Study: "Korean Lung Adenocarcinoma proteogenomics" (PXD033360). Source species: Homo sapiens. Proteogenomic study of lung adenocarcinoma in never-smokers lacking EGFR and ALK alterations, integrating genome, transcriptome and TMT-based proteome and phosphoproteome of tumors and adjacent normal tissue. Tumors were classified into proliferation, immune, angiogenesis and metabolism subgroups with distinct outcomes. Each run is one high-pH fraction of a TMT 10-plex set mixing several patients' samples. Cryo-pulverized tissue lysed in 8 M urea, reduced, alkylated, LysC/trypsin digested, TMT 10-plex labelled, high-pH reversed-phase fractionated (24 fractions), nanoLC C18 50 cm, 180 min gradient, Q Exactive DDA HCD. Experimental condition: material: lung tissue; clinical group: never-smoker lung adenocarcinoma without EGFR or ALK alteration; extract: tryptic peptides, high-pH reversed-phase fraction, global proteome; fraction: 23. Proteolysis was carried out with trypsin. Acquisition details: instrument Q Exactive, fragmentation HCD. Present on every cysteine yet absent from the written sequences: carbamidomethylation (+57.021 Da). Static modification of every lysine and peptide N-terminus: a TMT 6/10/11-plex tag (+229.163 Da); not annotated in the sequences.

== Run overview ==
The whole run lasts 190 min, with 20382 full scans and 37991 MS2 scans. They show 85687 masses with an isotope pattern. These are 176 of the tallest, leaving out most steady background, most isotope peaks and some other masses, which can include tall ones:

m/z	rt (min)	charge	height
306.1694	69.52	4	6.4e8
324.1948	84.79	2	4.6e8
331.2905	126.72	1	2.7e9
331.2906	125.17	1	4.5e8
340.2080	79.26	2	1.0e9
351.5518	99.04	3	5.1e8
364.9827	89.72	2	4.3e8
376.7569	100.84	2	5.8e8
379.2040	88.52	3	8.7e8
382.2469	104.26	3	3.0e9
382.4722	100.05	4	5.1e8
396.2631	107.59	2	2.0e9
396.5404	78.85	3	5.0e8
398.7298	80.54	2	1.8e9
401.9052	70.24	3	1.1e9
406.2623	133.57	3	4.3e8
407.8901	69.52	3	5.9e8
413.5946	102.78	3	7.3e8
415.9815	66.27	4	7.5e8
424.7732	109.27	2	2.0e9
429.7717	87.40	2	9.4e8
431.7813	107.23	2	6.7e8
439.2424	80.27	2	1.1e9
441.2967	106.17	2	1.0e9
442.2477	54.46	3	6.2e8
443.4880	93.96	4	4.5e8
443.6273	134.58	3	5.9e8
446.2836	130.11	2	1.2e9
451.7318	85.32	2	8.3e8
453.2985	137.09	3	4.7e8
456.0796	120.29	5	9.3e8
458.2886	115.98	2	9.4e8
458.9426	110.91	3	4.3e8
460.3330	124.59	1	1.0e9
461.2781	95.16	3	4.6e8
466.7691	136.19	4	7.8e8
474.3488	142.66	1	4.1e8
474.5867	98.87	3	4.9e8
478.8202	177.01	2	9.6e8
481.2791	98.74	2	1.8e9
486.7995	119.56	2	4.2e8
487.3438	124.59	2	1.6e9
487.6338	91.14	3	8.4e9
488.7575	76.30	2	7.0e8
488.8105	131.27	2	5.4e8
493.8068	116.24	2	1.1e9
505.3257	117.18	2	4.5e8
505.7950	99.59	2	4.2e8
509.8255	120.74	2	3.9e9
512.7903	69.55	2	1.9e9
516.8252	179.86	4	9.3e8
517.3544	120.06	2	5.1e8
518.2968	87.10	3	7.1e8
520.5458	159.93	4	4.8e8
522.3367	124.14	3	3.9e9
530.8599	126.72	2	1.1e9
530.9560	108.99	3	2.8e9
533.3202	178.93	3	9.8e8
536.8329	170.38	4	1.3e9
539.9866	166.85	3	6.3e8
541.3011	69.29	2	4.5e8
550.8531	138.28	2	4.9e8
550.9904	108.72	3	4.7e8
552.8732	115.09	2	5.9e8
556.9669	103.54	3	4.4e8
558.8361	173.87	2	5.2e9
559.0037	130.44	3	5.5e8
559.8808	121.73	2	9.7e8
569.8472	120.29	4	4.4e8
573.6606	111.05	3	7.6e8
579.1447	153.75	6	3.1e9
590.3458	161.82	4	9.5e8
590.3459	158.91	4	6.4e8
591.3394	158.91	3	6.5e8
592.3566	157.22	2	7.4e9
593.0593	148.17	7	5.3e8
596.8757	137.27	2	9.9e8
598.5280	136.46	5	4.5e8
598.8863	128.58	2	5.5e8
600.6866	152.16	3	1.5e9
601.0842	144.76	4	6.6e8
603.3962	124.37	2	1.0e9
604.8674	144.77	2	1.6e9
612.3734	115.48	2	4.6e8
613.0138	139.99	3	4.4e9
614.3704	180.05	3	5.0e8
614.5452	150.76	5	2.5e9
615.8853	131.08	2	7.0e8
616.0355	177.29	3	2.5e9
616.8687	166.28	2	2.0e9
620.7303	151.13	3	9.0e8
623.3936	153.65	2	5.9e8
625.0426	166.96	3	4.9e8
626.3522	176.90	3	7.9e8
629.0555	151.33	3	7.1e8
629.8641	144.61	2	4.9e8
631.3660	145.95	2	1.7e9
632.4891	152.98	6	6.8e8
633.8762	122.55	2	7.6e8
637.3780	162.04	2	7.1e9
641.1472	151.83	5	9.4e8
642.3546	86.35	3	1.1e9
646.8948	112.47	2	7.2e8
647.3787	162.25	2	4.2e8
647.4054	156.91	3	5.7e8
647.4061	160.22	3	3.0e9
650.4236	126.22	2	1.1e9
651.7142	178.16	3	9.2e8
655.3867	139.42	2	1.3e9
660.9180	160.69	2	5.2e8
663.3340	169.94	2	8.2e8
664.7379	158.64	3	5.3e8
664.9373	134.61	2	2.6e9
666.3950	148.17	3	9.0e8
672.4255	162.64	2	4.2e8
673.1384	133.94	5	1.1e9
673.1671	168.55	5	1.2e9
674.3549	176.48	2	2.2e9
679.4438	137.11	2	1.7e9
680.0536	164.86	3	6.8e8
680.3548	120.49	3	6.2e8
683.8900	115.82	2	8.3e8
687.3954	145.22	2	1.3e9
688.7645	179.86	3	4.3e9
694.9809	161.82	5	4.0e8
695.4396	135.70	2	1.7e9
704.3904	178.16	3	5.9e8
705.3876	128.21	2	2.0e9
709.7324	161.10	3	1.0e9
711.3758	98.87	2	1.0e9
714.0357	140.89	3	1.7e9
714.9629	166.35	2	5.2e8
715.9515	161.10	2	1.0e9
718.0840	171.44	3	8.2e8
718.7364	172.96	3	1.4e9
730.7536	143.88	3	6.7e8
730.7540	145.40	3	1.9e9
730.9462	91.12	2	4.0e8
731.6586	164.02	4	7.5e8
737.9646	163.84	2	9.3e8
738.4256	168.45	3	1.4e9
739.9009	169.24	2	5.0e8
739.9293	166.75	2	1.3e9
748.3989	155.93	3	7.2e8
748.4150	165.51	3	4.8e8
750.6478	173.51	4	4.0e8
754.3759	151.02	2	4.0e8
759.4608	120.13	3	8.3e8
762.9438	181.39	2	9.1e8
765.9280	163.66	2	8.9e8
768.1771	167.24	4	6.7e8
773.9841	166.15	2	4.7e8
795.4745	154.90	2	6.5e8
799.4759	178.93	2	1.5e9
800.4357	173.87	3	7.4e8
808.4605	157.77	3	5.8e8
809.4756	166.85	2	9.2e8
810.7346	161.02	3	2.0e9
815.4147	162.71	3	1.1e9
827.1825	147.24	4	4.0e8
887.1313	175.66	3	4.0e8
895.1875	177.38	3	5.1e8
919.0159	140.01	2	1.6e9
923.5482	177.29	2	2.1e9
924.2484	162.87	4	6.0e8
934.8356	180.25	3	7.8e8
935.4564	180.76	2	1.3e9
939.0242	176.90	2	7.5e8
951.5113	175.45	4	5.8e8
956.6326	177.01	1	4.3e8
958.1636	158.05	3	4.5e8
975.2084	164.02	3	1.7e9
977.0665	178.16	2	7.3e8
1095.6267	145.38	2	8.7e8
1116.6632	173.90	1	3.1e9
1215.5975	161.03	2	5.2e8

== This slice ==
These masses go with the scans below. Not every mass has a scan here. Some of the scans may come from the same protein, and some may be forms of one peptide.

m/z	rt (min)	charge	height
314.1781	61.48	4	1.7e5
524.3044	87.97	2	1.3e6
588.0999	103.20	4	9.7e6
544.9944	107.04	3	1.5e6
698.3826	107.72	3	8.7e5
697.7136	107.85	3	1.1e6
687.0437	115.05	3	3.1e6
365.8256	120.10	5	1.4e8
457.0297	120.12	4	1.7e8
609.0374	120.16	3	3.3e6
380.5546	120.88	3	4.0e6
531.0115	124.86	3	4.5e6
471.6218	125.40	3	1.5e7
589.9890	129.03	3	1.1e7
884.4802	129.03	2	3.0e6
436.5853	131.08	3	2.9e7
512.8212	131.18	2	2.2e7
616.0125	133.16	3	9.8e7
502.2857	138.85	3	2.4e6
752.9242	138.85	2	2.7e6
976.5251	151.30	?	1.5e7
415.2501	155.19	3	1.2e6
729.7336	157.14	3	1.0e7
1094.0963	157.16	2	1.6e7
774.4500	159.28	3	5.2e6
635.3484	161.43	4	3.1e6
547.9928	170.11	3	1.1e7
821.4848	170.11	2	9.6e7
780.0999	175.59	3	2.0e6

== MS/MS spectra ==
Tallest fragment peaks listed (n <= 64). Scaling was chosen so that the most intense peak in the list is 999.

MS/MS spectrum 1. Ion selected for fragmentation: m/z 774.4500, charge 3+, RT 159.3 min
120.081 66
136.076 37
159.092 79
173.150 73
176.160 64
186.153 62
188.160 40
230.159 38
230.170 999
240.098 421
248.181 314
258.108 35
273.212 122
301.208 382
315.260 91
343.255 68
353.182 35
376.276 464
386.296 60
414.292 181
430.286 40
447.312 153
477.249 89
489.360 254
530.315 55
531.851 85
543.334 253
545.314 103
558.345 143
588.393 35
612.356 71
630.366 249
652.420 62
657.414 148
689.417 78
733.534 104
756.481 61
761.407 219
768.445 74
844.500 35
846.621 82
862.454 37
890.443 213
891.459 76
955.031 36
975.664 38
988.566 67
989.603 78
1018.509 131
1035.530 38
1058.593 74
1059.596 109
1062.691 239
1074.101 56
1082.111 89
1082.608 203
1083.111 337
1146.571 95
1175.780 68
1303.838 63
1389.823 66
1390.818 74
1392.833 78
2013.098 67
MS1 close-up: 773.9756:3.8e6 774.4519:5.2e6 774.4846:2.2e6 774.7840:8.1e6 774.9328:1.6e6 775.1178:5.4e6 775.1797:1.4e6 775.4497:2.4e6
Match: AIESMEQQLSELKK
Chance of being right: 99%
Close rivals: n/a
From: Nucleoprotein TPR (TPR, P12270)
Labelled peaks:
| m/z | ion |
|---|---|
| 230.170 | intact tag |
| 273.212 | a1 |
| 301.208 | b1 |
| 376.276 | y1 |
| 386.296 | a2 |
| 414.292 | b2 |
| 531.851 | y5^2+ |
| 543.334 | b3 |
| 588.393 | y6^2+ |
| 612.356 | b4-H2O |
| 630.366 | b4 |
| 652.420 | y7^2+ |
| 733.534 | y2 |
| 761.407 | b5 |
| 768.445 | precursor-H2O^3+ |
| 846.621 | y3 |
| 862.454 | a6 |
| 890.443 | b6 |
| 975.664 | y4 |
| 1018.509 | b7 |
| 1062.691 | y5 |
| 1146.571 | b8 |
| 1175.780 | y6 |
| 1303.838 | y7 |

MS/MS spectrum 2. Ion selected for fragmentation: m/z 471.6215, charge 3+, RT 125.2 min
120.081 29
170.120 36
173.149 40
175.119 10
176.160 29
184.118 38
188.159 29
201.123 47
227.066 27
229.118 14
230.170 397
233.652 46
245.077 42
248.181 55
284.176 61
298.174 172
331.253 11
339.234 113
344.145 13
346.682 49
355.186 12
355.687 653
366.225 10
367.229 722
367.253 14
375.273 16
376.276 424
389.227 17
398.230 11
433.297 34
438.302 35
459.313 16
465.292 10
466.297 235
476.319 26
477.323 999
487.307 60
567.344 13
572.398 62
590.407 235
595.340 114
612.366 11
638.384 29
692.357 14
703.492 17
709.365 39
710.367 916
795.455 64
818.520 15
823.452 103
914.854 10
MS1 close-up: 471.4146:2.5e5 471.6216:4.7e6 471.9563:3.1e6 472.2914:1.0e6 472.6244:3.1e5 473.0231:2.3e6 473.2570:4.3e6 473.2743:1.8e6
Match: HVEDLLTK
Chance of being right: 99%
Close rivals: n/a
From: Nucleoprotein TPR (TPR, P12270)
Labelled peaks:
| m/z | ion |
|---|---|
| 184.118 | b1^2+ |
| 201.123 | VE-CO internal |
| 227.066 | ED-H2O internal |
| 229.118 | VE internal |
| 230.170 | intact tag |
| 233.652 | b2^2+ |
| 245.077 | ED internal |
| 298.174 | b3^2+ |
| 339.234 | a1 |
| 344.145 | VED internal |
| 346.682 | b4-H2O^2+ |
| 355.687 | b4^2+ |
| 367.229 | b1 |
| 376.276 | y1 |
| 438.302 | a2 |
| 459.313 | y2-H2O |
| 466.297 | b2 |
| 477.323 | y2 |
| 567.344 | a3 |
| 572.398 | y3-H2O |
| 590.407 | y3 |
| 595.340 | b3 |
| 692.357 | b4-H2O |
| 703.492 | y4 |
| 710.367 | b4 |
| 795.455 | a5 |
| 818.520 | y5 |
| 823.452 | b5 |

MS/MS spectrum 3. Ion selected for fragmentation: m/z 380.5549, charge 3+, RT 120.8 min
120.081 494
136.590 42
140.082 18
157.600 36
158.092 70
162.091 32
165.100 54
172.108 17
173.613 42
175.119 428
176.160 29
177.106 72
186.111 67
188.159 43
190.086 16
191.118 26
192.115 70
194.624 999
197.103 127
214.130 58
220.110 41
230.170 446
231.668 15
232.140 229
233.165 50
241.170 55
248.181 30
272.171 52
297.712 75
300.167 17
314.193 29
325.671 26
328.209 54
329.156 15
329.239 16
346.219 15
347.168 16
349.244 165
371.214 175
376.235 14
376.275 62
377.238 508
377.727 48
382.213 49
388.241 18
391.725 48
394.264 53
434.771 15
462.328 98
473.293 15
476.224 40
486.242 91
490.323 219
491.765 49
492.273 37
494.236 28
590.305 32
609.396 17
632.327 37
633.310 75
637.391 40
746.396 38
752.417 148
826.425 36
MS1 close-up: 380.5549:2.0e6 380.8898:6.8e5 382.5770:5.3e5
Match: FIFDGRR
Chance of being right: 95%
Close rivals: n/a
From: UDP-glucose 6-dehydrogenase (UGDH, O60701)
Labelled peaks:
| m/z | ion |
|---|---|
| 120.081 | imm F |
| 157.600 | y2-NH3^2+ |
| 158.092 | y1-NH3 |
| 175.119 | y1 |
| 186.111 | y3-NH3^2+ |
| 194.624 | y3^2+ |
| 214.130 | GR internal |
| 230.170 | intact tag |
| 314.193 | y2-NH3 |
| 325.671 | y5^2+ |
| 329.156 | DGR internal |
| 349.244 | a1 |
| 371.214 | y3-NH3 |
| 377.238 | b1 |
| 382.213 | y6^2+ |
| 388.241 | y3 |
| 462.328 | a2 |
| 476.224 | FDGR internal |
| 486.242 | y4-NH3 |
| 490.323 | b2 |
| 609.396 | a3 |
| 632.327 | y5-H2O |
| 633.310 | y5-NH3 |
| 637.391 | b3 |
| 746.396 | y6-NH3 |
| 752.417 | b4 |

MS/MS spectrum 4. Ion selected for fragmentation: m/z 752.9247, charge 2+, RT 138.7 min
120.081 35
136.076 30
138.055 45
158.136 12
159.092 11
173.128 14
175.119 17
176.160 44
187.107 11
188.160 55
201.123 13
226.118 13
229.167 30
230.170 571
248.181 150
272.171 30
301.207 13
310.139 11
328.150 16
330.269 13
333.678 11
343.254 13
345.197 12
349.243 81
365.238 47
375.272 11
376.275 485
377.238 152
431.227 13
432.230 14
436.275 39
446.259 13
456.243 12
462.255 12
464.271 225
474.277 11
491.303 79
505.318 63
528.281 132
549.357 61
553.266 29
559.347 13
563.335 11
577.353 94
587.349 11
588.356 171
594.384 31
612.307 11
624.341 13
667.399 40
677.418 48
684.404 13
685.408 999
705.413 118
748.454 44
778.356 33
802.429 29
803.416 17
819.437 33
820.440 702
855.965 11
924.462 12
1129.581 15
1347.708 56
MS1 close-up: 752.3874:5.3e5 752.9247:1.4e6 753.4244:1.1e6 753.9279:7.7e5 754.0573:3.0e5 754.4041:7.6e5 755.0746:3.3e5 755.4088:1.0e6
Match: FSLQDPPN[Deamidated]K
Chance of being right: 99%
Close rivals: n/a
From: UDP-glucose 6-dehydrogenase (UGDH, O60701)
Labelled peaks:
| m/z | ion |
|---|---|
| 120.081 | imm F |
| 173.128 | SL-CO internal |
| 201.123 | SL internal |
| 230.170 | intact tag |
| 310.139 | DPP internal |
| 349.243 | a1 |
| 376.275 | y1 |
| 377.238 | b1 |
| 436.275 | a2 |
| 446.259 | b2-H2O |
| 464.271 | b2 |
| 474.277 | y2-NH3 |
| 491.303 | y2 |
| 549.357 | a3 |
| 559.347 | b3-H2O |
| 577.353 | b3 |
| 588.356 | y3 |
| 667.399 | y4-H2O |
| 677.418 | a4 |
| 685.408 | y4 |
| 705.413 | b4 |
| 802.429 | b5-H2O |
| 803.416 | b5-NH3 |
| 820.440 | b5 |
| 1129.581 | b8 |

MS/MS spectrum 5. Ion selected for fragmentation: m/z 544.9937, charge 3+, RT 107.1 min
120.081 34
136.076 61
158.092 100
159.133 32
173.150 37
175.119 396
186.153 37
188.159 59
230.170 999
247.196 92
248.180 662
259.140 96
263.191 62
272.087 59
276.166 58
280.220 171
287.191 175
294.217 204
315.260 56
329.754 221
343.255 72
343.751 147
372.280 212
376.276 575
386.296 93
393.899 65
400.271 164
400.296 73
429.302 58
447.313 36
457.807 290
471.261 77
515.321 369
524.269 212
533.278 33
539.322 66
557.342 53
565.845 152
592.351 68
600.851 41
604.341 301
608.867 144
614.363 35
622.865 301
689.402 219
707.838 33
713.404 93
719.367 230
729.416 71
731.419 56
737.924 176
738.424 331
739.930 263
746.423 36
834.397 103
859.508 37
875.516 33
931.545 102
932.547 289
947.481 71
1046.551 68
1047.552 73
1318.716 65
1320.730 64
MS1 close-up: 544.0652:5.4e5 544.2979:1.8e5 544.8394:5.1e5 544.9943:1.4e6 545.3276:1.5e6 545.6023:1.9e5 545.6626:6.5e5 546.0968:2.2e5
Match: KVIDDTNITR
Chance of being right: 99%
Close rivals: n/a
From: Keratin, type I cytoskeletal 18 (KRT18, P05783) (or a close relative)
Labelled peaks:
| m/z | ion |
|---|---|
| 158.092 | y1-NH3 |
| 175.119 | y1 |
| 230.170 | intact tag |
| 259.140 | y2-NH3 |
| 276.166 | y2 |
| 294.217 | b1^2+ |
| 343.751 | b2^2+ |
| 400.296 | b3^2+ |
| 457.807 | b4^2+ |
| 515.321 | b5^2+ |
| 539.322 | precursor-NH3^3+ |
| 565.845 | b6^2+ |
| 604.341 | y5 |
| 622.865 | b7^2+ |
| 719.367 | y6 |
| 834.397 | y7 |
| 947.481 | y8 |
| 1046.551 | y9 |
| 1047.552 | y9 isotope |

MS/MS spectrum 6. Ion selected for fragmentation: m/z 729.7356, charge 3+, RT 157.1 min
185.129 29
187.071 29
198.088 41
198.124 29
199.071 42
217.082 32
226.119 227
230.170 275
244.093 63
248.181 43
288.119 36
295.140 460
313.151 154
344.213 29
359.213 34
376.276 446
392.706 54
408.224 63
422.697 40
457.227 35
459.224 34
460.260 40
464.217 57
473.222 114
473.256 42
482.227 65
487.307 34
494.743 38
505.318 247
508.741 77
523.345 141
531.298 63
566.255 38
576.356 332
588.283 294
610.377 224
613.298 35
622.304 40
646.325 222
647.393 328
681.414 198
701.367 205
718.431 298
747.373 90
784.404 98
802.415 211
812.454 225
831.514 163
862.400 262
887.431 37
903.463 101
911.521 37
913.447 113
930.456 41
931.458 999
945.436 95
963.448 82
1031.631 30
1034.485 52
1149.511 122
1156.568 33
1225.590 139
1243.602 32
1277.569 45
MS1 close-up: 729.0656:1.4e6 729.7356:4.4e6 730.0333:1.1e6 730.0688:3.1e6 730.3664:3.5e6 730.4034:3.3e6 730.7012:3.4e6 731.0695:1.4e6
Match: NEDITEPQSILAAAEK
Chance of being right: 99%
Close rivals: n/a
From: Glutathione S-transferase kappa 1 (GSTK1, Q9Y2Q3)
Labelled peaks:
| m/z | ion |
|---|---|
| 185.129 | LA internal |
| 198.124 | PQ-CO internal |
| 226.119 | PQ internal |
| 230.170 | intact tag |
| 295.140 | PQS-H2O internal |
| 313.151 | PQS internal |
| 344.213 | b1 |
| 376.276 | y1 |
| 473.256 | b2 |
| 487.307 | y2-H2O |
| 505.318 | y2 |
| 576.356 | y3 |
| 588.283 | b3 |
| 647.393 | y4 |
| 701.367 | b4 |
| 718.431 | y5 |
| 784.404 | b5-H2O |
| 802.415 | b5 |
| 831.514 | y6 |
| 903.463 | a6 |
| 913.447 | b6-H2O |
| 931.458 | b6 |
| 1031.631 | y8 |
| 1156.568 | b8 |
| 1225.590 | b9-H2O |
| 1243.602 | b9 |
Likely also present: ETADTDTADQVMASFK [z=3] - b2 460.260, y2 523.345, b3 531.298, y3 610.377, b4 646.325, y4 681.414, b5 747.373, y5 812.454, b6 862.400, y6 911.521, b7 963.448, b8 1034.485, b9 1149.511, b10 1277.569

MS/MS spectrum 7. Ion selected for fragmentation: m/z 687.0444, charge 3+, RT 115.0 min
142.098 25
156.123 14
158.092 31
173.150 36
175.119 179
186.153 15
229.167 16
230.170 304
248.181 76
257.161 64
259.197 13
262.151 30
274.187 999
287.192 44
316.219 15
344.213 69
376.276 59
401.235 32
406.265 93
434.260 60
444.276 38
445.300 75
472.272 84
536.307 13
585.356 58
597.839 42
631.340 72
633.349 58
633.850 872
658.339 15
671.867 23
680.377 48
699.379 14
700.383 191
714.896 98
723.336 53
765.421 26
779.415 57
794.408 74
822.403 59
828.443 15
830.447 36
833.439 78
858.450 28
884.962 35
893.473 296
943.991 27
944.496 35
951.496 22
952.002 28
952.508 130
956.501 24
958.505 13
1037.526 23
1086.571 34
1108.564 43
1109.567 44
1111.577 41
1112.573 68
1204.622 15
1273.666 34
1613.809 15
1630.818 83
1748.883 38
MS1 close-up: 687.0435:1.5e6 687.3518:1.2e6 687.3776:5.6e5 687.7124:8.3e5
Match: NGALDQQKDELDVR
Chance of being right: 99%
Close rivals: n/a
From: Nucleoprotein TPR (TPR, P12270)
Labelled peaks:
| m/z | ion |
|---|---|
| 158.092 | y1-NH3 |
| 175.119 | y1 |
| 230.170 | intact tag |
| 257.161 | y2-NH3 |
| 274.187 | y2 |
| 316.219 | a1 |
| 344.213 | b1 |
| 401.235 | b2 |
| 444.276 | a3 |
| 472.272 | b3 |
| 585.356 | b4 |
| 631.340 | y5 |
| 671.867 | y9-NH3^2+ |
| 680.377 | y9^2+ |
| 700.383 | b5 |
| 714.896 | b9^2+ |
| 779.415 | b10^2+ |
| 828.443 | b6 |
| 884.962 | b12-NH3^2+ |
| 893.473 | b12^2+ |
| 956.501 | b7 |

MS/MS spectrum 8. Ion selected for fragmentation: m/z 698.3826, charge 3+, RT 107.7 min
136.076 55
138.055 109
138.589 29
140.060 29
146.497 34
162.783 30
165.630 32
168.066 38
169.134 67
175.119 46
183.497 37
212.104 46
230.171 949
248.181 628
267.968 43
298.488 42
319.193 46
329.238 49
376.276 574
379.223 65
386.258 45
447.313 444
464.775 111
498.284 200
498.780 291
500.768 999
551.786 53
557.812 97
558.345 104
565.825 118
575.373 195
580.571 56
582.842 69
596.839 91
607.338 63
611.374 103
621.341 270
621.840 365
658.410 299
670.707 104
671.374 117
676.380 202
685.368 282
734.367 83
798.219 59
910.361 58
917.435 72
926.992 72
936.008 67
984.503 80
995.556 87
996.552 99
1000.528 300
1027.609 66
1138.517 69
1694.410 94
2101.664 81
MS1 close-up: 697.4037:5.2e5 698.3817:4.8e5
Match: ERLEQDLQQM[Oxidation]QAK at M+2
Chance of being right: 99%
Close rivals: n/a
From: Nucleoprotein TPR (TPR, P12270)
Labelled peaks:
| m/z | ion |
|---|---|
| 230.171 | intact tag |
| 376.276 | y1 |
| 379.223 | b4^2+ |
| 447.313 | y2 |
| 498.284 | b2-NH3 |
| 500.768 | b6^2+ |
| 558.345 | y3-NH3 |
| 575.373 | y3 |
| 611.374 | b3-NH3 |
| 621.341 | b8^2+ |
| 621.840 | b8^2+ isotope |
| 658.410 | y4-CH4SO |
| 676.380 | precursor-CH4SO^3+ |
| 685.368 | b9^2+ |
| 1000.528 | b6 |
| 1027.609 | y7-CH4SO |

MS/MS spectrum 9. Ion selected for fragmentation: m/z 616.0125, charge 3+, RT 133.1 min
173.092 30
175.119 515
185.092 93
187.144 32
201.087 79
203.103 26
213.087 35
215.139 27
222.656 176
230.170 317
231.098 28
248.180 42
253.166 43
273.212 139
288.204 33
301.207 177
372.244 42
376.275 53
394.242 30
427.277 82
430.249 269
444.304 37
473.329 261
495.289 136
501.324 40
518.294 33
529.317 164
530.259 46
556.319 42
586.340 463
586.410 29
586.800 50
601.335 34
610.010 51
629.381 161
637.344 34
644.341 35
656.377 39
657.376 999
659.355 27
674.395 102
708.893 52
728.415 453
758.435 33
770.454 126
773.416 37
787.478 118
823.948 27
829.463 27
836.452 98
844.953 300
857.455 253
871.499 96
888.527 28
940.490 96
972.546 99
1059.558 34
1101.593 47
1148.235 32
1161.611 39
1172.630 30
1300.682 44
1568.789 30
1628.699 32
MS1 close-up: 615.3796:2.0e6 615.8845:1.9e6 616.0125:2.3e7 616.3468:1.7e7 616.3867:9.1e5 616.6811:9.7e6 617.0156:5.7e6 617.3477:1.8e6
Match: AEVGAAETTLTELRR
Chance of being right: 99%
Close rivals: n/a
From: Keratin, type I cytoskeletal 18 (KRT18, P05783) (or a close relative)
Labelled peaks:
| m/z | ion |
|---|---|
| 173.092 | AE-CO internal |
| 175.119 | y1 |
| 185.092 | TT-H2O internal |
| 187.144 | TL-CO internal |
| 201.087 | AE internal |
| 203.103 | TT internal |
| 213.087 | ET-H2O internal |
| 215.139 | TL internal |
| 222.656 | y3^2+ |
| 230.170 | intact tag |
| 231.098 | ET internal |
| 273.212 | a1 |
| 301.207 | b1 |
| 394.242 | y6^2+ |
| 427.277 | y3-NH3 |
| 430.249 | b2 |
| 444.304 | y3 |
| 495.289 | y8^2+ |
| 501.324 | a3 |
| 529.317 | b3 |
| 556.319 | y4-NH3 |
| 586.340 | b4 |
| 610.010 | precursor-H2O^3+ |
| 629.381 | a5 |
| 657.376 | b5 |
| 659.355 | y12^2+ |
| 674.395 | y5 |
| 708.893 | y13^2+ |
| 728.415 | b6 |
| 770.454 | y6-NH3 |
| 773.416 | y14^2+ |
| 787.478 | y6 |
| 829.463 | a7 |
| 836.452 | b14^2+ |
| 857.455 | b7 |
| 871.499 | y7-NH3 |
| 888.527 | y7 |
| 940.490 | b8-H2O |
| 972.546 | y8-NH3 |
| 1059.558 | b9 |
| 1101.593 | y9-NH3 |
| 1172.630 | b10 |
| 1300.682 | y12-NH3 |

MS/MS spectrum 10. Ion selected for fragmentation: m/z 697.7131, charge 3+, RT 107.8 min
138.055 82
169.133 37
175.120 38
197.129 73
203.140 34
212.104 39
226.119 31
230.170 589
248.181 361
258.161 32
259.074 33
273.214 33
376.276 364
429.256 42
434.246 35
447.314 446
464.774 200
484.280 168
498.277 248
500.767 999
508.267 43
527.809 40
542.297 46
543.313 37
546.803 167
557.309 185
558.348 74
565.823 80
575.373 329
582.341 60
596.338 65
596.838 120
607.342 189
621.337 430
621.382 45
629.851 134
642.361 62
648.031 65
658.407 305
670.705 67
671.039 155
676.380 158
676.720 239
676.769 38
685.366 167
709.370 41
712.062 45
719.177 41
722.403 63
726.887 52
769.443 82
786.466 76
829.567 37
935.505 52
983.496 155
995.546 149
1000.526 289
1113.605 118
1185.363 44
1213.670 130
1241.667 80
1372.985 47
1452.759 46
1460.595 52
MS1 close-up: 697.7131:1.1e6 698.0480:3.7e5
Match: ERLEQDLQQM[Oxidation]QAK
Chance of being right: 99%
Close rivals: n/a
From: Nucleoprotein TPR (TPR, P12270)
Labelled peaks:
| m/z | ion |
|---|---|
| 230.170 | intact tag |
| 258.161 | b2^2+ |
| 376.276 | y1 |
| 434.246 | b5-H2O^2+ |
| 447.314 | y2 |
| 500.767 | b6^2+ |
| 557.309 | b7^2+ |
| 558.348 | y3-NH3 |
| 575.373 | y3 |
| 621.337 | b8^2+ |
| 658.407 | y4-CH4SO |
| 676.380 | precursor-CH4SO^3+ |
| 676.720 | precursor-CH4SO^3+ isotope |
| 685.366 | b9^2+ |
| 722.403 | y4 |
| 786.466 | y5-CH4SO |
| 983.496 | b6-NH3 |
| 1000.526 | b6 |
| 1113.605 | b7 |
| 1213.670 | a8 |
| 1241.667 | b8 |
| 1452.759 | b10-CH4SO |

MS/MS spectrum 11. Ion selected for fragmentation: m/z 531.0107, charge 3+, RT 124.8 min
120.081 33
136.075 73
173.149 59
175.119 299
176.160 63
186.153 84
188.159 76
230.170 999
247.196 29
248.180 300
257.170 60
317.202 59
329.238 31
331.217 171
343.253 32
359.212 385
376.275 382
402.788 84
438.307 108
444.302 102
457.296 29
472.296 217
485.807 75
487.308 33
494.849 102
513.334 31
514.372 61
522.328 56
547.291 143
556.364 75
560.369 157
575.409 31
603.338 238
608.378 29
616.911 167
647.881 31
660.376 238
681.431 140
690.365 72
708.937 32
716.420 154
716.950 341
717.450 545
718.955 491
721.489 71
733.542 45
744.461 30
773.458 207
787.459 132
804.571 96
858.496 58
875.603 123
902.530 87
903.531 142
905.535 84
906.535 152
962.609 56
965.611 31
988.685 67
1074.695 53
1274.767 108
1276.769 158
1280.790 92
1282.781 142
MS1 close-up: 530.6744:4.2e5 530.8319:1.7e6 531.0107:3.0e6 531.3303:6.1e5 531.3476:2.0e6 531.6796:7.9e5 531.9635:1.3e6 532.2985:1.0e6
Match: EIMLAAKK
Chance of being right: 99%
Close rivals: n/a
From: Cytochrome c oxidase subunit 5B, mitochondrial (COX5B, P10606)
Labelled peaks:
| m/z | ion |
|---|---|
| 230.170 | intact tag |
| 331.217 | a1 |
| 359.212 | b1 |
| 376.275 | y1 |
| 402.788 | y3^2+ |
| 438.307 | y4^2+ |
| 444.302 | a2 |
| 472.296 | b2 |
| 494.849 | y5^2+ |
| 560.369 | y6^2+ |
| 603.338 | b3 |
| 608.378 | b7^2+ |
| 616.911 | y7^2+ |
| 716.420 | b4 |
| 787.459 | b5 |
| 804.571 | y3 |
| 858.496 | b6 |
| 875.603 | y4 |
| 988.685 | y5 |

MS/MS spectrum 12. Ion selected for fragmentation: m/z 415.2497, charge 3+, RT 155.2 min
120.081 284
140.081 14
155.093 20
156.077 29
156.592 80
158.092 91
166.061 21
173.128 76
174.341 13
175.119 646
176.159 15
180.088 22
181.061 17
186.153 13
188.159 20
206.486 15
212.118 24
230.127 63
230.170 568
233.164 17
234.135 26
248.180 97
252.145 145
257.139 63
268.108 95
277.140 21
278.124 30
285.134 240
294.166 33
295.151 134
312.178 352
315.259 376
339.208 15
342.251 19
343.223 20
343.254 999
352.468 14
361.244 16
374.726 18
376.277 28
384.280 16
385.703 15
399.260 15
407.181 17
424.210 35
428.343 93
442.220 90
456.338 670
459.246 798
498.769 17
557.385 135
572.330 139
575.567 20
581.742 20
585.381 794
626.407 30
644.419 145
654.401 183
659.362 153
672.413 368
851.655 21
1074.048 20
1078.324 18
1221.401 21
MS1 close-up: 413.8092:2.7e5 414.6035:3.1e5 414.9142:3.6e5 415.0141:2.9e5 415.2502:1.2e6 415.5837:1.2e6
Match: LLESIFHR
Chance of being right: 99%
Close rivals: n/a
From: Ubiquitin-conjugating enzyme E2 Q1 (UBE2Q1, Q7Z7E8)
Labelled peaks:
| m/z | ion |
|---|---|
| 120.081 | imm F |
| 156.592 | y2^2+ |
| 158.092 | y1-NH3 |
| 175.119 | y1 |
| 230.127 | y3^2+ |
| 230.170 | intact tag |
| 257.139 | FH-CO internal |
| 285.134 | FH internal |
| 294.166 | y2-H2O |
| 295.151 | y2-NH3 |
| 312.178 | y2 |
| 315.259 | a1 |
| 343.254 | b1 |
| 385.703 | y6-H2O^2+ |
| 428.343 | a2 |
| 442.220 | y3-NH3 |
| 456.338 | b2 |
| 459.246 | y3 |
| 557.385 | a3 |
| 572.330 | y4 |
| 585.381 | b3 |
| 644.419 | a4 |
| 654.401 | b4-H2O |
| 659.362 | y5 |
| 672.413 | b4 |

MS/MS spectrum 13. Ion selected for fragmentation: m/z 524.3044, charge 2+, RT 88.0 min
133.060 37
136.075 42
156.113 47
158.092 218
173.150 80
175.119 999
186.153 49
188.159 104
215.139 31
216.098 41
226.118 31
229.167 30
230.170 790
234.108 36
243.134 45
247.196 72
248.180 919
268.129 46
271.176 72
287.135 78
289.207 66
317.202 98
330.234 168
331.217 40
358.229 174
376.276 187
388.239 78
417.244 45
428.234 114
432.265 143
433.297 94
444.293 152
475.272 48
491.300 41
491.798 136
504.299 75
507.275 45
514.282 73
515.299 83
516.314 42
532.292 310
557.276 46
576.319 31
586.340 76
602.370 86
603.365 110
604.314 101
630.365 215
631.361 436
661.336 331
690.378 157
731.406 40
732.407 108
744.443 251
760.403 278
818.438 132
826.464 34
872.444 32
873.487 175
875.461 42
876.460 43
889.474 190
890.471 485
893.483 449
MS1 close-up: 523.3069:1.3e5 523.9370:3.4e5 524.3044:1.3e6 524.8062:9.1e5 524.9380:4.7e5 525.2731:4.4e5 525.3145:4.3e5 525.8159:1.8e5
Match: QSSVLER
Chance of being right: 70%
Close rivals: n/a
From: Nucleoprotein TPR (TPR, P12270), if the peptide is right
Labelled peaks:
| m/z | ion |
|---|---|
| 158.092 | y1-NH3 |
| 175.119 | y1 |
| 230.170 | intact tag |
| 287.135 | y2-NH3 |
| 330.234 | a1 |
| 358.229 | b1 |
| 417.244 | y3 |
| 428.234 | b2-NH3 |
| 504.299 | a3 |
| 514.282 | b3-H2O |
| 515.299 | precursor-H2O^2+ |
| 516.314 | y4 |
| 532.292 | b3 |
| 603.365 | a4 |
| 631.361 | b4 |
| 690.378 | y6 |
| 744.443 | b5 |
| 873.487 | b6 |

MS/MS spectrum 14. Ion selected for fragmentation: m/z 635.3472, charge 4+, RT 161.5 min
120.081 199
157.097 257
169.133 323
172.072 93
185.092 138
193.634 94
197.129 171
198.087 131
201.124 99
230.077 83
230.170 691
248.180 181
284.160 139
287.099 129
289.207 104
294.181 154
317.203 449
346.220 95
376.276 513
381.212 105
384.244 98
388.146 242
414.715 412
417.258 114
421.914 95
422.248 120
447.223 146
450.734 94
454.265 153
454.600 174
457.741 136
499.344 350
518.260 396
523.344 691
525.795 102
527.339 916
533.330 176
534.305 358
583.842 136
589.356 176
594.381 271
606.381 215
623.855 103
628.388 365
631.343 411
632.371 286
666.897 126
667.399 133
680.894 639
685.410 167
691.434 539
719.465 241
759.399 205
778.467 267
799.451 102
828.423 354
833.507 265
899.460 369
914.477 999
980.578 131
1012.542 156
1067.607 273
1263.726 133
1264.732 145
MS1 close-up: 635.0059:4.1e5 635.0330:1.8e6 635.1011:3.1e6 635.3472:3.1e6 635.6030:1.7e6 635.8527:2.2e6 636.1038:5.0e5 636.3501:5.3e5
Match: SPITGNDLSPPVSFNLM[Oxidation]FK
Chance of being right: 90%
Close rivals: n/a
From: Glycine--tRNA ligase (GARS1, P41250)
Labelled peaks:
| m/z | ion |
|---|---|
| 120.081 | imm F |
| 230.170 | intact tag |
| 284.160 | PVS internal |
| 287.099 | GND internal |
| 289.207 | a1 |
| 294.181 | PPV internal |
| 317.203 | b1 |
| 376.276 | y1 |
| 381.212 | SPPV internal |
| 388.146 | TGND internal |
| 499.344 | a3 |
| 523.344 | y2 |
| 527.339 | b3 |
| 606.381 | y3-CH4SO |
| 628.388 | b4 |
| 667.399 | b5-H2O |
| 685.410 | b5 |
| 719.465 | y4-CH4SO |
| 799.451 | b6 |
| 833.507 | y5-CH4SO |
| 914.477 | b7 |
| 980.578 | y6-CH4SO |
| 1067.607 | y7-CH4SO |
| 1263.726 | y9-CH4SO |
| 1264.732 | y9-CH4SO isotope |

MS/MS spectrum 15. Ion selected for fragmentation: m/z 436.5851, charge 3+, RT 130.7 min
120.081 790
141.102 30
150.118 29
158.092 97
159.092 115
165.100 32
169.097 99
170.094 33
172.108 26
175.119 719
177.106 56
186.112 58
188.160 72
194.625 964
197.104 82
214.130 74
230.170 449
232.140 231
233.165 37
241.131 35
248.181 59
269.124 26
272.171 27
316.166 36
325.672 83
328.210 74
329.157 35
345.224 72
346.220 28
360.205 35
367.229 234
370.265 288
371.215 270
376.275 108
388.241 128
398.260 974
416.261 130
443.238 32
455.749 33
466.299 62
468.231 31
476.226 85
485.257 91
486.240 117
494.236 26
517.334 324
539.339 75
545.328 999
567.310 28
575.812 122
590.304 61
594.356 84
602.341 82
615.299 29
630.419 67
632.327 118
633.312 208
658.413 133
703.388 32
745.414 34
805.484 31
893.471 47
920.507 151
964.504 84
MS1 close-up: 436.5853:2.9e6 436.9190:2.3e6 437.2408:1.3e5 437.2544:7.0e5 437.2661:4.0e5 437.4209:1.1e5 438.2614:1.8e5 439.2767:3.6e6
Compared with scan 3, the neutral mass is about 168.09 Da heavier. Recurring here: scan 3's y1, y3, y3^2+ and y5^2+. Shifted by that mass: scan 3's b1 to 545.328 (b3 here), b2 to 658.413 (b4 here), b3 to 805.484 (b5 here), b4 to 920.507 (b6 here).
Match: PAFIFDGRR
Chance of being right: 99%
Close rivals: n/a
From: UDP-glucose 6-dehydrogenase (UGDH, O60701)
Labelled peaks:
| m/z | ion |
|---|---|
| 120.081 | imm F |
| 158.092 | y1-NH3 |
| 175.119 | y1 |
| 186.112 | y3-NH3^2+ |
| 194.625 | y3^2+ |
| 214.130 | GR internal |
| 230.170 | intact tag |
| 325.672 | y5^2+ |
| 329.157 | DGR internal |
| 370.265 | a2 |
| 371.215 | y3-NH3 |
| 388.241 | y3 |
| 398.260 | b2 |
| 455.749 | y7^2+ |
| 476.226 | FDGR internal |
| 485.257 | y4-H2O |
| 486.240 | y4-NH3 |
| 517.334 | a3 |
| 545.328 | b3 |
| 630.419 | a4 |
| 632.327 | y5-H2O |
| 633.312 | y5-NH3 |
| 658.413 | b4 |
| 745.414 | y6-H2O |
| 805.484 | b5 |
| 893.471 | y7-NH3 |
| 920.507 | b6 |
| 964.504 | y8-NH3 |

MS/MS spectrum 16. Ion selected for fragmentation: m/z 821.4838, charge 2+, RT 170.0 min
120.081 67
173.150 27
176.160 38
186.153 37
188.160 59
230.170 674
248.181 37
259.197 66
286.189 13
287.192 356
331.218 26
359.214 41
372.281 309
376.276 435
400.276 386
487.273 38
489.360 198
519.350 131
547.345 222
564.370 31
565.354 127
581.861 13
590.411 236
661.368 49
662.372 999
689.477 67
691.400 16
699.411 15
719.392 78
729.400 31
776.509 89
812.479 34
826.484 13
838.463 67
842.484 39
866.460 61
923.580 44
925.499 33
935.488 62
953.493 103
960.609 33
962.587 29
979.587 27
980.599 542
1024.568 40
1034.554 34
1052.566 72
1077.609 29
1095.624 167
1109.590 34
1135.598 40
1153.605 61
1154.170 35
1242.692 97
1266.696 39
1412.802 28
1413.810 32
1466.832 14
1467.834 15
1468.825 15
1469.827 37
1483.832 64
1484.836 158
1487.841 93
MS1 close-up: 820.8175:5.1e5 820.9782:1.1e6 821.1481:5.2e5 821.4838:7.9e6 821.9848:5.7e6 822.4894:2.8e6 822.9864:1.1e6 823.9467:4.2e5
Match: GIFN[Deamidated]GFSVTLK
Chance of being right: 99%
Close rivals: n/a
From: Solute carrier family 25 member 3 (SLC25A3, Q00325)
Labelled peaks:
| m/z | ion |
|---|---|
| 120.081 | imm F |
| 230.170 | intact tag |
| 259.197 | a1 |
| 287.192 | b1 |
| 372.281 | a2 |
| 376.276 | y1 |
| 400.276 | b2 |
| 489.360 | y2 |
| 519.350 | a3 |
| 547.345 | b3 |
| 590.411 | y3 |
| 662.372 | b4 |
| 689.477 | y4 |
| 691.400 | a5 |
| 719.392 | b5 |
| 776.509 | y5 |
| 812.479 | precursor-H2O^2+ |
| 838.463 | a6 |
| 866.460 | b6 |
| 923.580 | y6 |
| 925.499 | a7 |
| 935.488 | b7-H2O |
| 953.493 | b7 |
| 962.587 | y7-H2O |
| 980.599 | y7 |
| 1024.568 | a8 |
| 1034.554 | b8-H2O |
| 1052.566 | b8 |
| 1077.609 | y8-H2O |
| 1095.624 | y8 |
| 1135.598 | b9-H2O |
| 1153.605 | b9 |
| 1242.692 | y9 |
| 1266.696 | b10 |

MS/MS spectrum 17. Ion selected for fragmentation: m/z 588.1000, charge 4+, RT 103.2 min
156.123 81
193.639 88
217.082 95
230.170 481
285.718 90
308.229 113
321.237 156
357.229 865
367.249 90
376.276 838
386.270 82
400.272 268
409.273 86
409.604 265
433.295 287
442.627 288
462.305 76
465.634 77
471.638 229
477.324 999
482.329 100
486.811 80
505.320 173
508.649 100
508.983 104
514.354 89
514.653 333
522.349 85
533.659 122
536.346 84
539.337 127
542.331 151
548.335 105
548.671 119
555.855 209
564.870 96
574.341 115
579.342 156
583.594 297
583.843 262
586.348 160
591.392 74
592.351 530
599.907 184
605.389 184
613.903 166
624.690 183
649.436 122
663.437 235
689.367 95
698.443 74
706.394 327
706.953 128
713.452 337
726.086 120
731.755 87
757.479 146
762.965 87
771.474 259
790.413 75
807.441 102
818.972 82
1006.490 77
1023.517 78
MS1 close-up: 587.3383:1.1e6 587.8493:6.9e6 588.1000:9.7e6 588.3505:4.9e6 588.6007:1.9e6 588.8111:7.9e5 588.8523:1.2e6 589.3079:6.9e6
Match: RIVDGKVVSETNDTK at M+1
Chance of being right: 99%
Close rivals: n/a
From: Keratin, type I cytoskeletal 18 (KRT18, P05783) (or a close relative)
Labelled peaks:
| m/z | ion |
|---|---|
| 193.639 | b1^2+ |
| 217.082 | SE internal |
| 230.170 | intact tag |
| 357.229 | b4^2+ |
| 376.276 | y1 |
| 386.270 | b1 |
| 409.604 | b7^3+ |
| 442.627 | b8^3+ |
| 471.638 | b9^3+ |
| 477.324 | y2 |
| 482.329 | b2-NH3 |
| 514.354 | GKV internal |
| 514.653 | b10^3+ |
| 548.335 | b11^3+ |
| 548.671 | b11^3+ isotope |
| 555.855 | b6-NH3^2+ |
| 574.341 | y3-H2O |
| 583.594 | precursor-NH3^4+ |
| 583.843 | precursor-NH3^4+ isotope |
| 586.348 | b12^3+ |
| 592.351 | y3 |
| 605.389 | b7-NH3^2+ |
| 613.903 | b7^2+ |
| 624.690 | b13^3+ |
| 663.437 | b8^2+ |
| 689.367 | y4-NH3 |
| 698.443 | b9-NH3^2+ |
| 706.394 | y4 |
| 706.953 | b9^2+ |
| 713.452 | b4 |
| 762.965 | b10-NH3^2+ |
| 771.474 | b10^2+ |
| 790.413 | y5-NH3 |
| 807.441 | y5 |
| 1006.490 | y7-NH3 |
| 1023.517 | y7 |

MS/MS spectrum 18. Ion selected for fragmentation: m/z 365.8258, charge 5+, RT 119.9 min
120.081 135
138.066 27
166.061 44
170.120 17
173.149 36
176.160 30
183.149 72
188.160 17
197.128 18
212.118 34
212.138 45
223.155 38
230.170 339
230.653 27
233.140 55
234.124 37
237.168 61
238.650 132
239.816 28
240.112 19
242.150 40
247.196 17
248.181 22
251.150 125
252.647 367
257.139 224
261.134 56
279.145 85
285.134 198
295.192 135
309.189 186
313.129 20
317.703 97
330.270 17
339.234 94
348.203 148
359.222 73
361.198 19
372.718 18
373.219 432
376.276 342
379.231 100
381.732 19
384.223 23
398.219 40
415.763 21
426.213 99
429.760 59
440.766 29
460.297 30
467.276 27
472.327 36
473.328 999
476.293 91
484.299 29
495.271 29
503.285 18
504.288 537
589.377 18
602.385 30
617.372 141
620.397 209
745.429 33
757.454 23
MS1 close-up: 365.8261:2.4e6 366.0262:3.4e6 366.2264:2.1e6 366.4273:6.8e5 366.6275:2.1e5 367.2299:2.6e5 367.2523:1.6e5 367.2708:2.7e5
Match: HHLQIPIHFPK
Chance of being right: 99%
Close rivals: n/a
From: Glutathione S-transferase kappa 1 (GSTK1, Q9Y2Q3)
Labelled peaks:
| m/z | ion |
|---|---|
| 120.081 | imm F |
| 223.155 | HL-CO internal |
| 230.170 | intact tag |
| 237.168 | y2^2+ |
| 242.150 | LQ internal |
| 251.150 | HL internal |
| 252.647 | b2^2+ |
| 257.139 | HF-CO internal |
| 285.134 | HF internal |
| 309.189 | b3^2+ |
| 339.234 | a1 |
| 348.203 | PIH internal |
| 373.219 | b4^2+ |
| 376.276 | y1 |
| 379.231 | y4^2+ |
| 398.219 | IHF internal |
| 429.760 | b5^2+ |
| 473.328 | y2 |
| 476.293 | a2 |
| 484.299 | y6^2+ |
| 495.271 | PIHF internal |
| 504.288 | b2 |
| 589.377 | a3 |
| 602.385 | y3-H2O |
| 617.372 | b3 |
| 620.397 | y3 |
| 745.429 | b4 |
| 757.454 | y4 |

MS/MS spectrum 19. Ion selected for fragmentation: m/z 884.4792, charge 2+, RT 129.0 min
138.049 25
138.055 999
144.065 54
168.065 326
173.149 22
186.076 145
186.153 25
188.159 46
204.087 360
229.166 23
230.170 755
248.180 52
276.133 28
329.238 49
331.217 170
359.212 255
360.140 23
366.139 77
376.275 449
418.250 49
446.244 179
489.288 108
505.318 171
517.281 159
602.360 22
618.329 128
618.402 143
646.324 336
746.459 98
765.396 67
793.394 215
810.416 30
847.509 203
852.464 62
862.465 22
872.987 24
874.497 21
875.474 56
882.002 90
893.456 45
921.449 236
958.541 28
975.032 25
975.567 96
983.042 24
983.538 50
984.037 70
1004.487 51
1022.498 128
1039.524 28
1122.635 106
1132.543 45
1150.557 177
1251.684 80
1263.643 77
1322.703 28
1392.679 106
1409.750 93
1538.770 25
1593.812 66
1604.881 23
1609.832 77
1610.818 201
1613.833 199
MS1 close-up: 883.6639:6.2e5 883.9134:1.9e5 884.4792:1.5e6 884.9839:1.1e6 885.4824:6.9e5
Match: ESAEFQTQLEK
Chance of being right: 99%
Close rivals: n/a
From: Nucleoprotein TPR (TPR, P12270)
Labelled peaks:
| m/z | ion |
|---|---|
| 230.170 | intact tag |
| 276.133 | FQ internal |
| 331.217 | a1 |
| 359.212 | b1 |
| 376.275 | y1 |
| 418.250 | a2 |
| 446.244 | b2 |
| 489.288 | a3 |
| 505.318 | y2 |
| 517.281 | b3 |
| 618.329 | a4 |
| 618.402 | y3 |
| 646.324 | b4 |
| 746.459 | y4 |
| 765.396 | a5 |
| 793.394 | b5 |
| 847.509 | y5 |
| 875.474 | precursor-H2O^2+ |
| 893.456 | a6 |
| 921.449 | b6 |
| 958.541 | y6-NH3 |
| 975.567 | y6 |
| 1004.487 | b7-H2O |
| 1022.498 | b7 |
| 1122.635 | y7 |
| 1132.543 | b8-H2O |
| 1150.557 | b8 |
| 1251.684 | y8 |
| 1263.643 | b9 |
| 1322.703 | y9 |
| 1392.679 | b10 |
| 1409.750 | y10 |

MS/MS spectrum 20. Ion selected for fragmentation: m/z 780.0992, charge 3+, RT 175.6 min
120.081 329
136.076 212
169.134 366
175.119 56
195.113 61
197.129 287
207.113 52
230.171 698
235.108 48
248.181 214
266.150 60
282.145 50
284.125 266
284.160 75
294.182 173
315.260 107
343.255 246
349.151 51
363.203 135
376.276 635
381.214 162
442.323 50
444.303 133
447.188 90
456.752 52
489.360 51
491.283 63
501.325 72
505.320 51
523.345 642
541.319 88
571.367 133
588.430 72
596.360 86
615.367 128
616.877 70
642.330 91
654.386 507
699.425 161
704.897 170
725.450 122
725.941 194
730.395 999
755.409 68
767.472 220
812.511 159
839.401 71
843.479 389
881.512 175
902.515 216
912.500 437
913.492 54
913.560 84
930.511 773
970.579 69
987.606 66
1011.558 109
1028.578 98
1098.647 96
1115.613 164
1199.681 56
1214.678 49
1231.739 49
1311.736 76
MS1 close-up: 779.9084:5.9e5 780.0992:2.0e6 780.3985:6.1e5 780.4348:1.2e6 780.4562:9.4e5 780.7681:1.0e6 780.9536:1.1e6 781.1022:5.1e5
Match: ITGNDLSPPVSFNLMFK
Chance of being right: 99%
Close rivals: n/a
From: Glycine--tRNA ligase (GARS1, P41250)
Labelled peaks:
| m/z | ion |
|---|---|
| 120.081 | imm F |
| 169.134 | PV-CO internal |
| 195.113 | PP internal |
| 197.129 | PV internal |
| 207.113 | SF-CO internal |
| 230.171 | intact tag |
| 235.108 | SF internal |
| 266.150 | PVS-H2O internal |
| 282.145 | SPP internal |
| 284.160 | PVS internal |
| 294.182 | PPV internal |
| 315.260 | a1 |
| 343.255 | b1 |
| 349.151 | SFN internal |
| 376.276 | y1 |
| 381.214 | SPPV internal |
| 444.303 | b2 |
| 501.325 | b3 |
| 523.345 | y2 |
| 615.367 | b4 |
| 642.330 | PPVSFN internal |
| 654.386 | y3 |
| 704.897 | y10^2+ |
| 730.395 | b5 |
| 767.472 | y4 |
| 843.479 | b6 |
| 881.512 | y5 |
| 902.515 | a7 |
| 912.500 | b7-H2O |
| 913.492 | b7-NH3 |
| 930.511 | b7 |
| 1011.558 | y6-NH3 |
| 1028.578 | y6 |
| 1115.613 | y7 |
| 1214.678 | y8 |
| 1311.736 | y9 |

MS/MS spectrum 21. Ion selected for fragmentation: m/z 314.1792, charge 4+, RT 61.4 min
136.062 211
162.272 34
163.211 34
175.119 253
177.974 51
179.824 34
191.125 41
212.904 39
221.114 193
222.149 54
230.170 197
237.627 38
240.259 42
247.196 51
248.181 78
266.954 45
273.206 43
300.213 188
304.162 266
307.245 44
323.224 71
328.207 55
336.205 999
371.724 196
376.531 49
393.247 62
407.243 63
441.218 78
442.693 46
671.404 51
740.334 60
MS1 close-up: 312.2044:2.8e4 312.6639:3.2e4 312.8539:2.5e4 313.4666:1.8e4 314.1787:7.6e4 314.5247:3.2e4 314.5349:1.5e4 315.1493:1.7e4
Match: RGLDAAHER
Chance of being right: 99%
Close rivals: n/a
From: Synemin (SYNM, O15061)
Labelled peaks:
| m/z | ion |
|---|---|
| 175.119 | y1 |
| 221.114 | y3^2+ |
| 222.149 | b2^2+ |
| 230.170 | intact tag |
| 304.162 | y2 |
| 336.205 | b4^2+ |
| 371.724 | b5^2+ |
| 407.243 | b6^2+ |
| 441.218 | y3 |
| 671.404 | b4 |

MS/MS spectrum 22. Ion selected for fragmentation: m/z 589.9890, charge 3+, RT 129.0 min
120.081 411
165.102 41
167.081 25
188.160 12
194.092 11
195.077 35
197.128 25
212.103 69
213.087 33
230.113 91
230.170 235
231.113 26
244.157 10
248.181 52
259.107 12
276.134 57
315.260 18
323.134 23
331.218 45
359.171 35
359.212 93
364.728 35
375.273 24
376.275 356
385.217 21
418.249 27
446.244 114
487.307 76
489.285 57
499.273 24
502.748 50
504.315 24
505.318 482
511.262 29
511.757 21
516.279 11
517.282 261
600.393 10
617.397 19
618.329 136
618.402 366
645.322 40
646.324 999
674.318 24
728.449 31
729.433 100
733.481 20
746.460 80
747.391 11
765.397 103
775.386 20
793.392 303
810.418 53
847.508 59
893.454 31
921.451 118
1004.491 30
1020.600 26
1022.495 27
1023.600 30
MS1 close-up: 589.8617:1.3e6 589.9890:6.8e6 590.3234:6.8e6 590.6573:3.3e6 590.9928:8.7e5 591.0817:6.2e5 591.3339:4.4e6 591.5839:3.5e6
The same neutral mass as scan 19, in a different charge state and at about the same time. Recurring here: that scan's b5, b6, b7, y1, y2, y3, y4 and y5.
Match: ESAEFQTQLEK
Chance of being right: 99%
Close rivals: n/a
From: Nucleoprotein TPR (TPR, P12270)
Labelled peaks:
| m/z | ion |
|---|---|
| 120.081 | imm F |
| 212.103 | QT-H2O internal |
| 230.113 | QT internal |
| 230.170 | intact tag |
| 244.157 | y2-H2O^2+ |
| 276.134 | FQ internal |
| 331.218 | a1 |
| 359.212 | b1 |
| 364.728 | y4-H2O^2+ |
| 376.275 | y1 |
| 418.249 | a2 |
| 446.244 | b2 |
| 487.307 | y2-H2O |
| 489.285 | a3 |
| 499.273 | b3-H2O |
| 505.318 | y2 |
| 517.282 | b3 |
| 600.393 | y3-H2O |
| 618.329 | a4 |
| 618.402 | y3 |
| 646.324 | b4 |
| 728.449 | y4-H2O |
| 729.433 | y4-NH3 |
| 746.460 | y4 |
| 765.397 | a5 |
| 775.386 | b5-H2O |
| 793.392 | b5 |
| 847.508 | y5 |
| 893.454 | a6 |
| 921.451 | b6 |
| 1004.491 | b7-H2O |
| 1022.495 | b7 |

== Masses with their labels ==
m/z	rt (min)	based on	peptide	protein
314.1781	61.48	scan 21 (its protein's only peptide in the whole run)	RGLDAAHER	SYNM (rests on one peptide)
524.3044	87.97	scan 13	QSSVLER (uncertain)	TPR, if the peptide is right
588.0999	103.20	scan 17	RIVDGKVVSETNDTK at M+1	KRT18 (or a close relative)
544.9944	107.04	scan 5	KVIDDTNITR	KRT18 (or a close relative)
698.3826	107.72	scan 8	ERLEQDLQQM[Oxidation]QAK at M+2	TPR
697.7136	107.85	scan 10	ERLEQDLQQM[Oxidation]QAK	TPR
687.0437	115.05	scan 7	NGALDQQKDELDVR	TPR
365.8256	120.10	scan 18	HHLQIPIHFPK	GSTK1
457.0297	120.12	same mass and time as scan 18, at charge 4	HHLQIPIHFPK	GSTK1
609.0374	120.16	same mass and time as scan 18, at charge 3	HHLQIPIHFPK	GSTK1
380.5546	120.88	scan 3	FIFDGRR	UGDH
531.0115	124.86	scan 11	EIMLAAKK	COX5B
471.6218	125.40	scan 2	HVEDLLTK	TPR
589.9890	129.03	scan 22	ESAEFQTQLEK	TPR
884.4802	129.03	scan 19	ESAEFQTQLEK	TPR
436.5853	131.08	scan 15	PAFIFDGRR	UGDH
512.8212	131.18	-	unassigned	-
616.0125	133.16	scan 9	AEVGAAETTLTELRR	KRT18 (or a close relative)
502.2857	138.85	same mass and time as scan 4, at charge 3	FSLQDPPN[Deamidated]K	UGDH
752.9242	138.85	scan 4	FSLQDPPN[Deamidated]K	UGDH
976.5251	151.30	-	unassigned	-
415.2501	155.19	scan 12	LLESIFHR	UBE2Q1
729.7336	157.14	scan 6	NEDITEPQSILAAAEK	GSTK1
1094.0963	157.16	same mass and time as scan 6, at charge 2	NEDITEPQSILAAAEK	GSTK1
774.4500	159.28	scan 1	AIESMEQQLSELKK	TPR
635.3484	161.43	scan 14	SPITGNDLSPPVSFNLM[Oxidation]FK	GARS1
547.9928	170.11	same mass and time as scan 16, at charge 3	GIFN[Deamidated]GFSVTLK	SLC25A3
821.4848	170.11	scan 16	GIFN[Deamidated]GFSVTLK	SLC25A3
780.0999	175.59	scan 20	ITGNDLSPPVSFNLMFK	GARS1

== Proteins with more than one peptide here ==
- Scans 1, 2, 7, 8, 10, 19 and 22: 5 peptides of Nucleoprotein TPR (TPR, P12270). These scans cover residues 253-260, 996-1006, 1025-1038, 1284-1296 and 1585-1598 of its 2363 residues. Scan 13 may belong here too.
- Scans 3, 4 and 15: 3 peptides of UDP-glucose 6-dehydrogenase (UGDH, O60701). These scans cover residues 435-443 and 482-490 of its 494 residues.
- Scans 5, 9 and 17: 3 peptides of Keratin, type I cytoskeletal 18 (KRT18, P05783). These scans cover residues 187-196, 287-301 and 412-426 of its 430 residues.
- Scans 6 and 18: 2 peptides of Glutathione S-transferase kappa 1 (GSTK1, Q9Y2Q3). These scans cover residues 75-85 and 129-144 of its 226 residues.
- Scans 14 and 20: 2 peptides of Glycine--tRNA ligase (GARS1, P41250). These scans cover residues 265-283 of its 739 residues.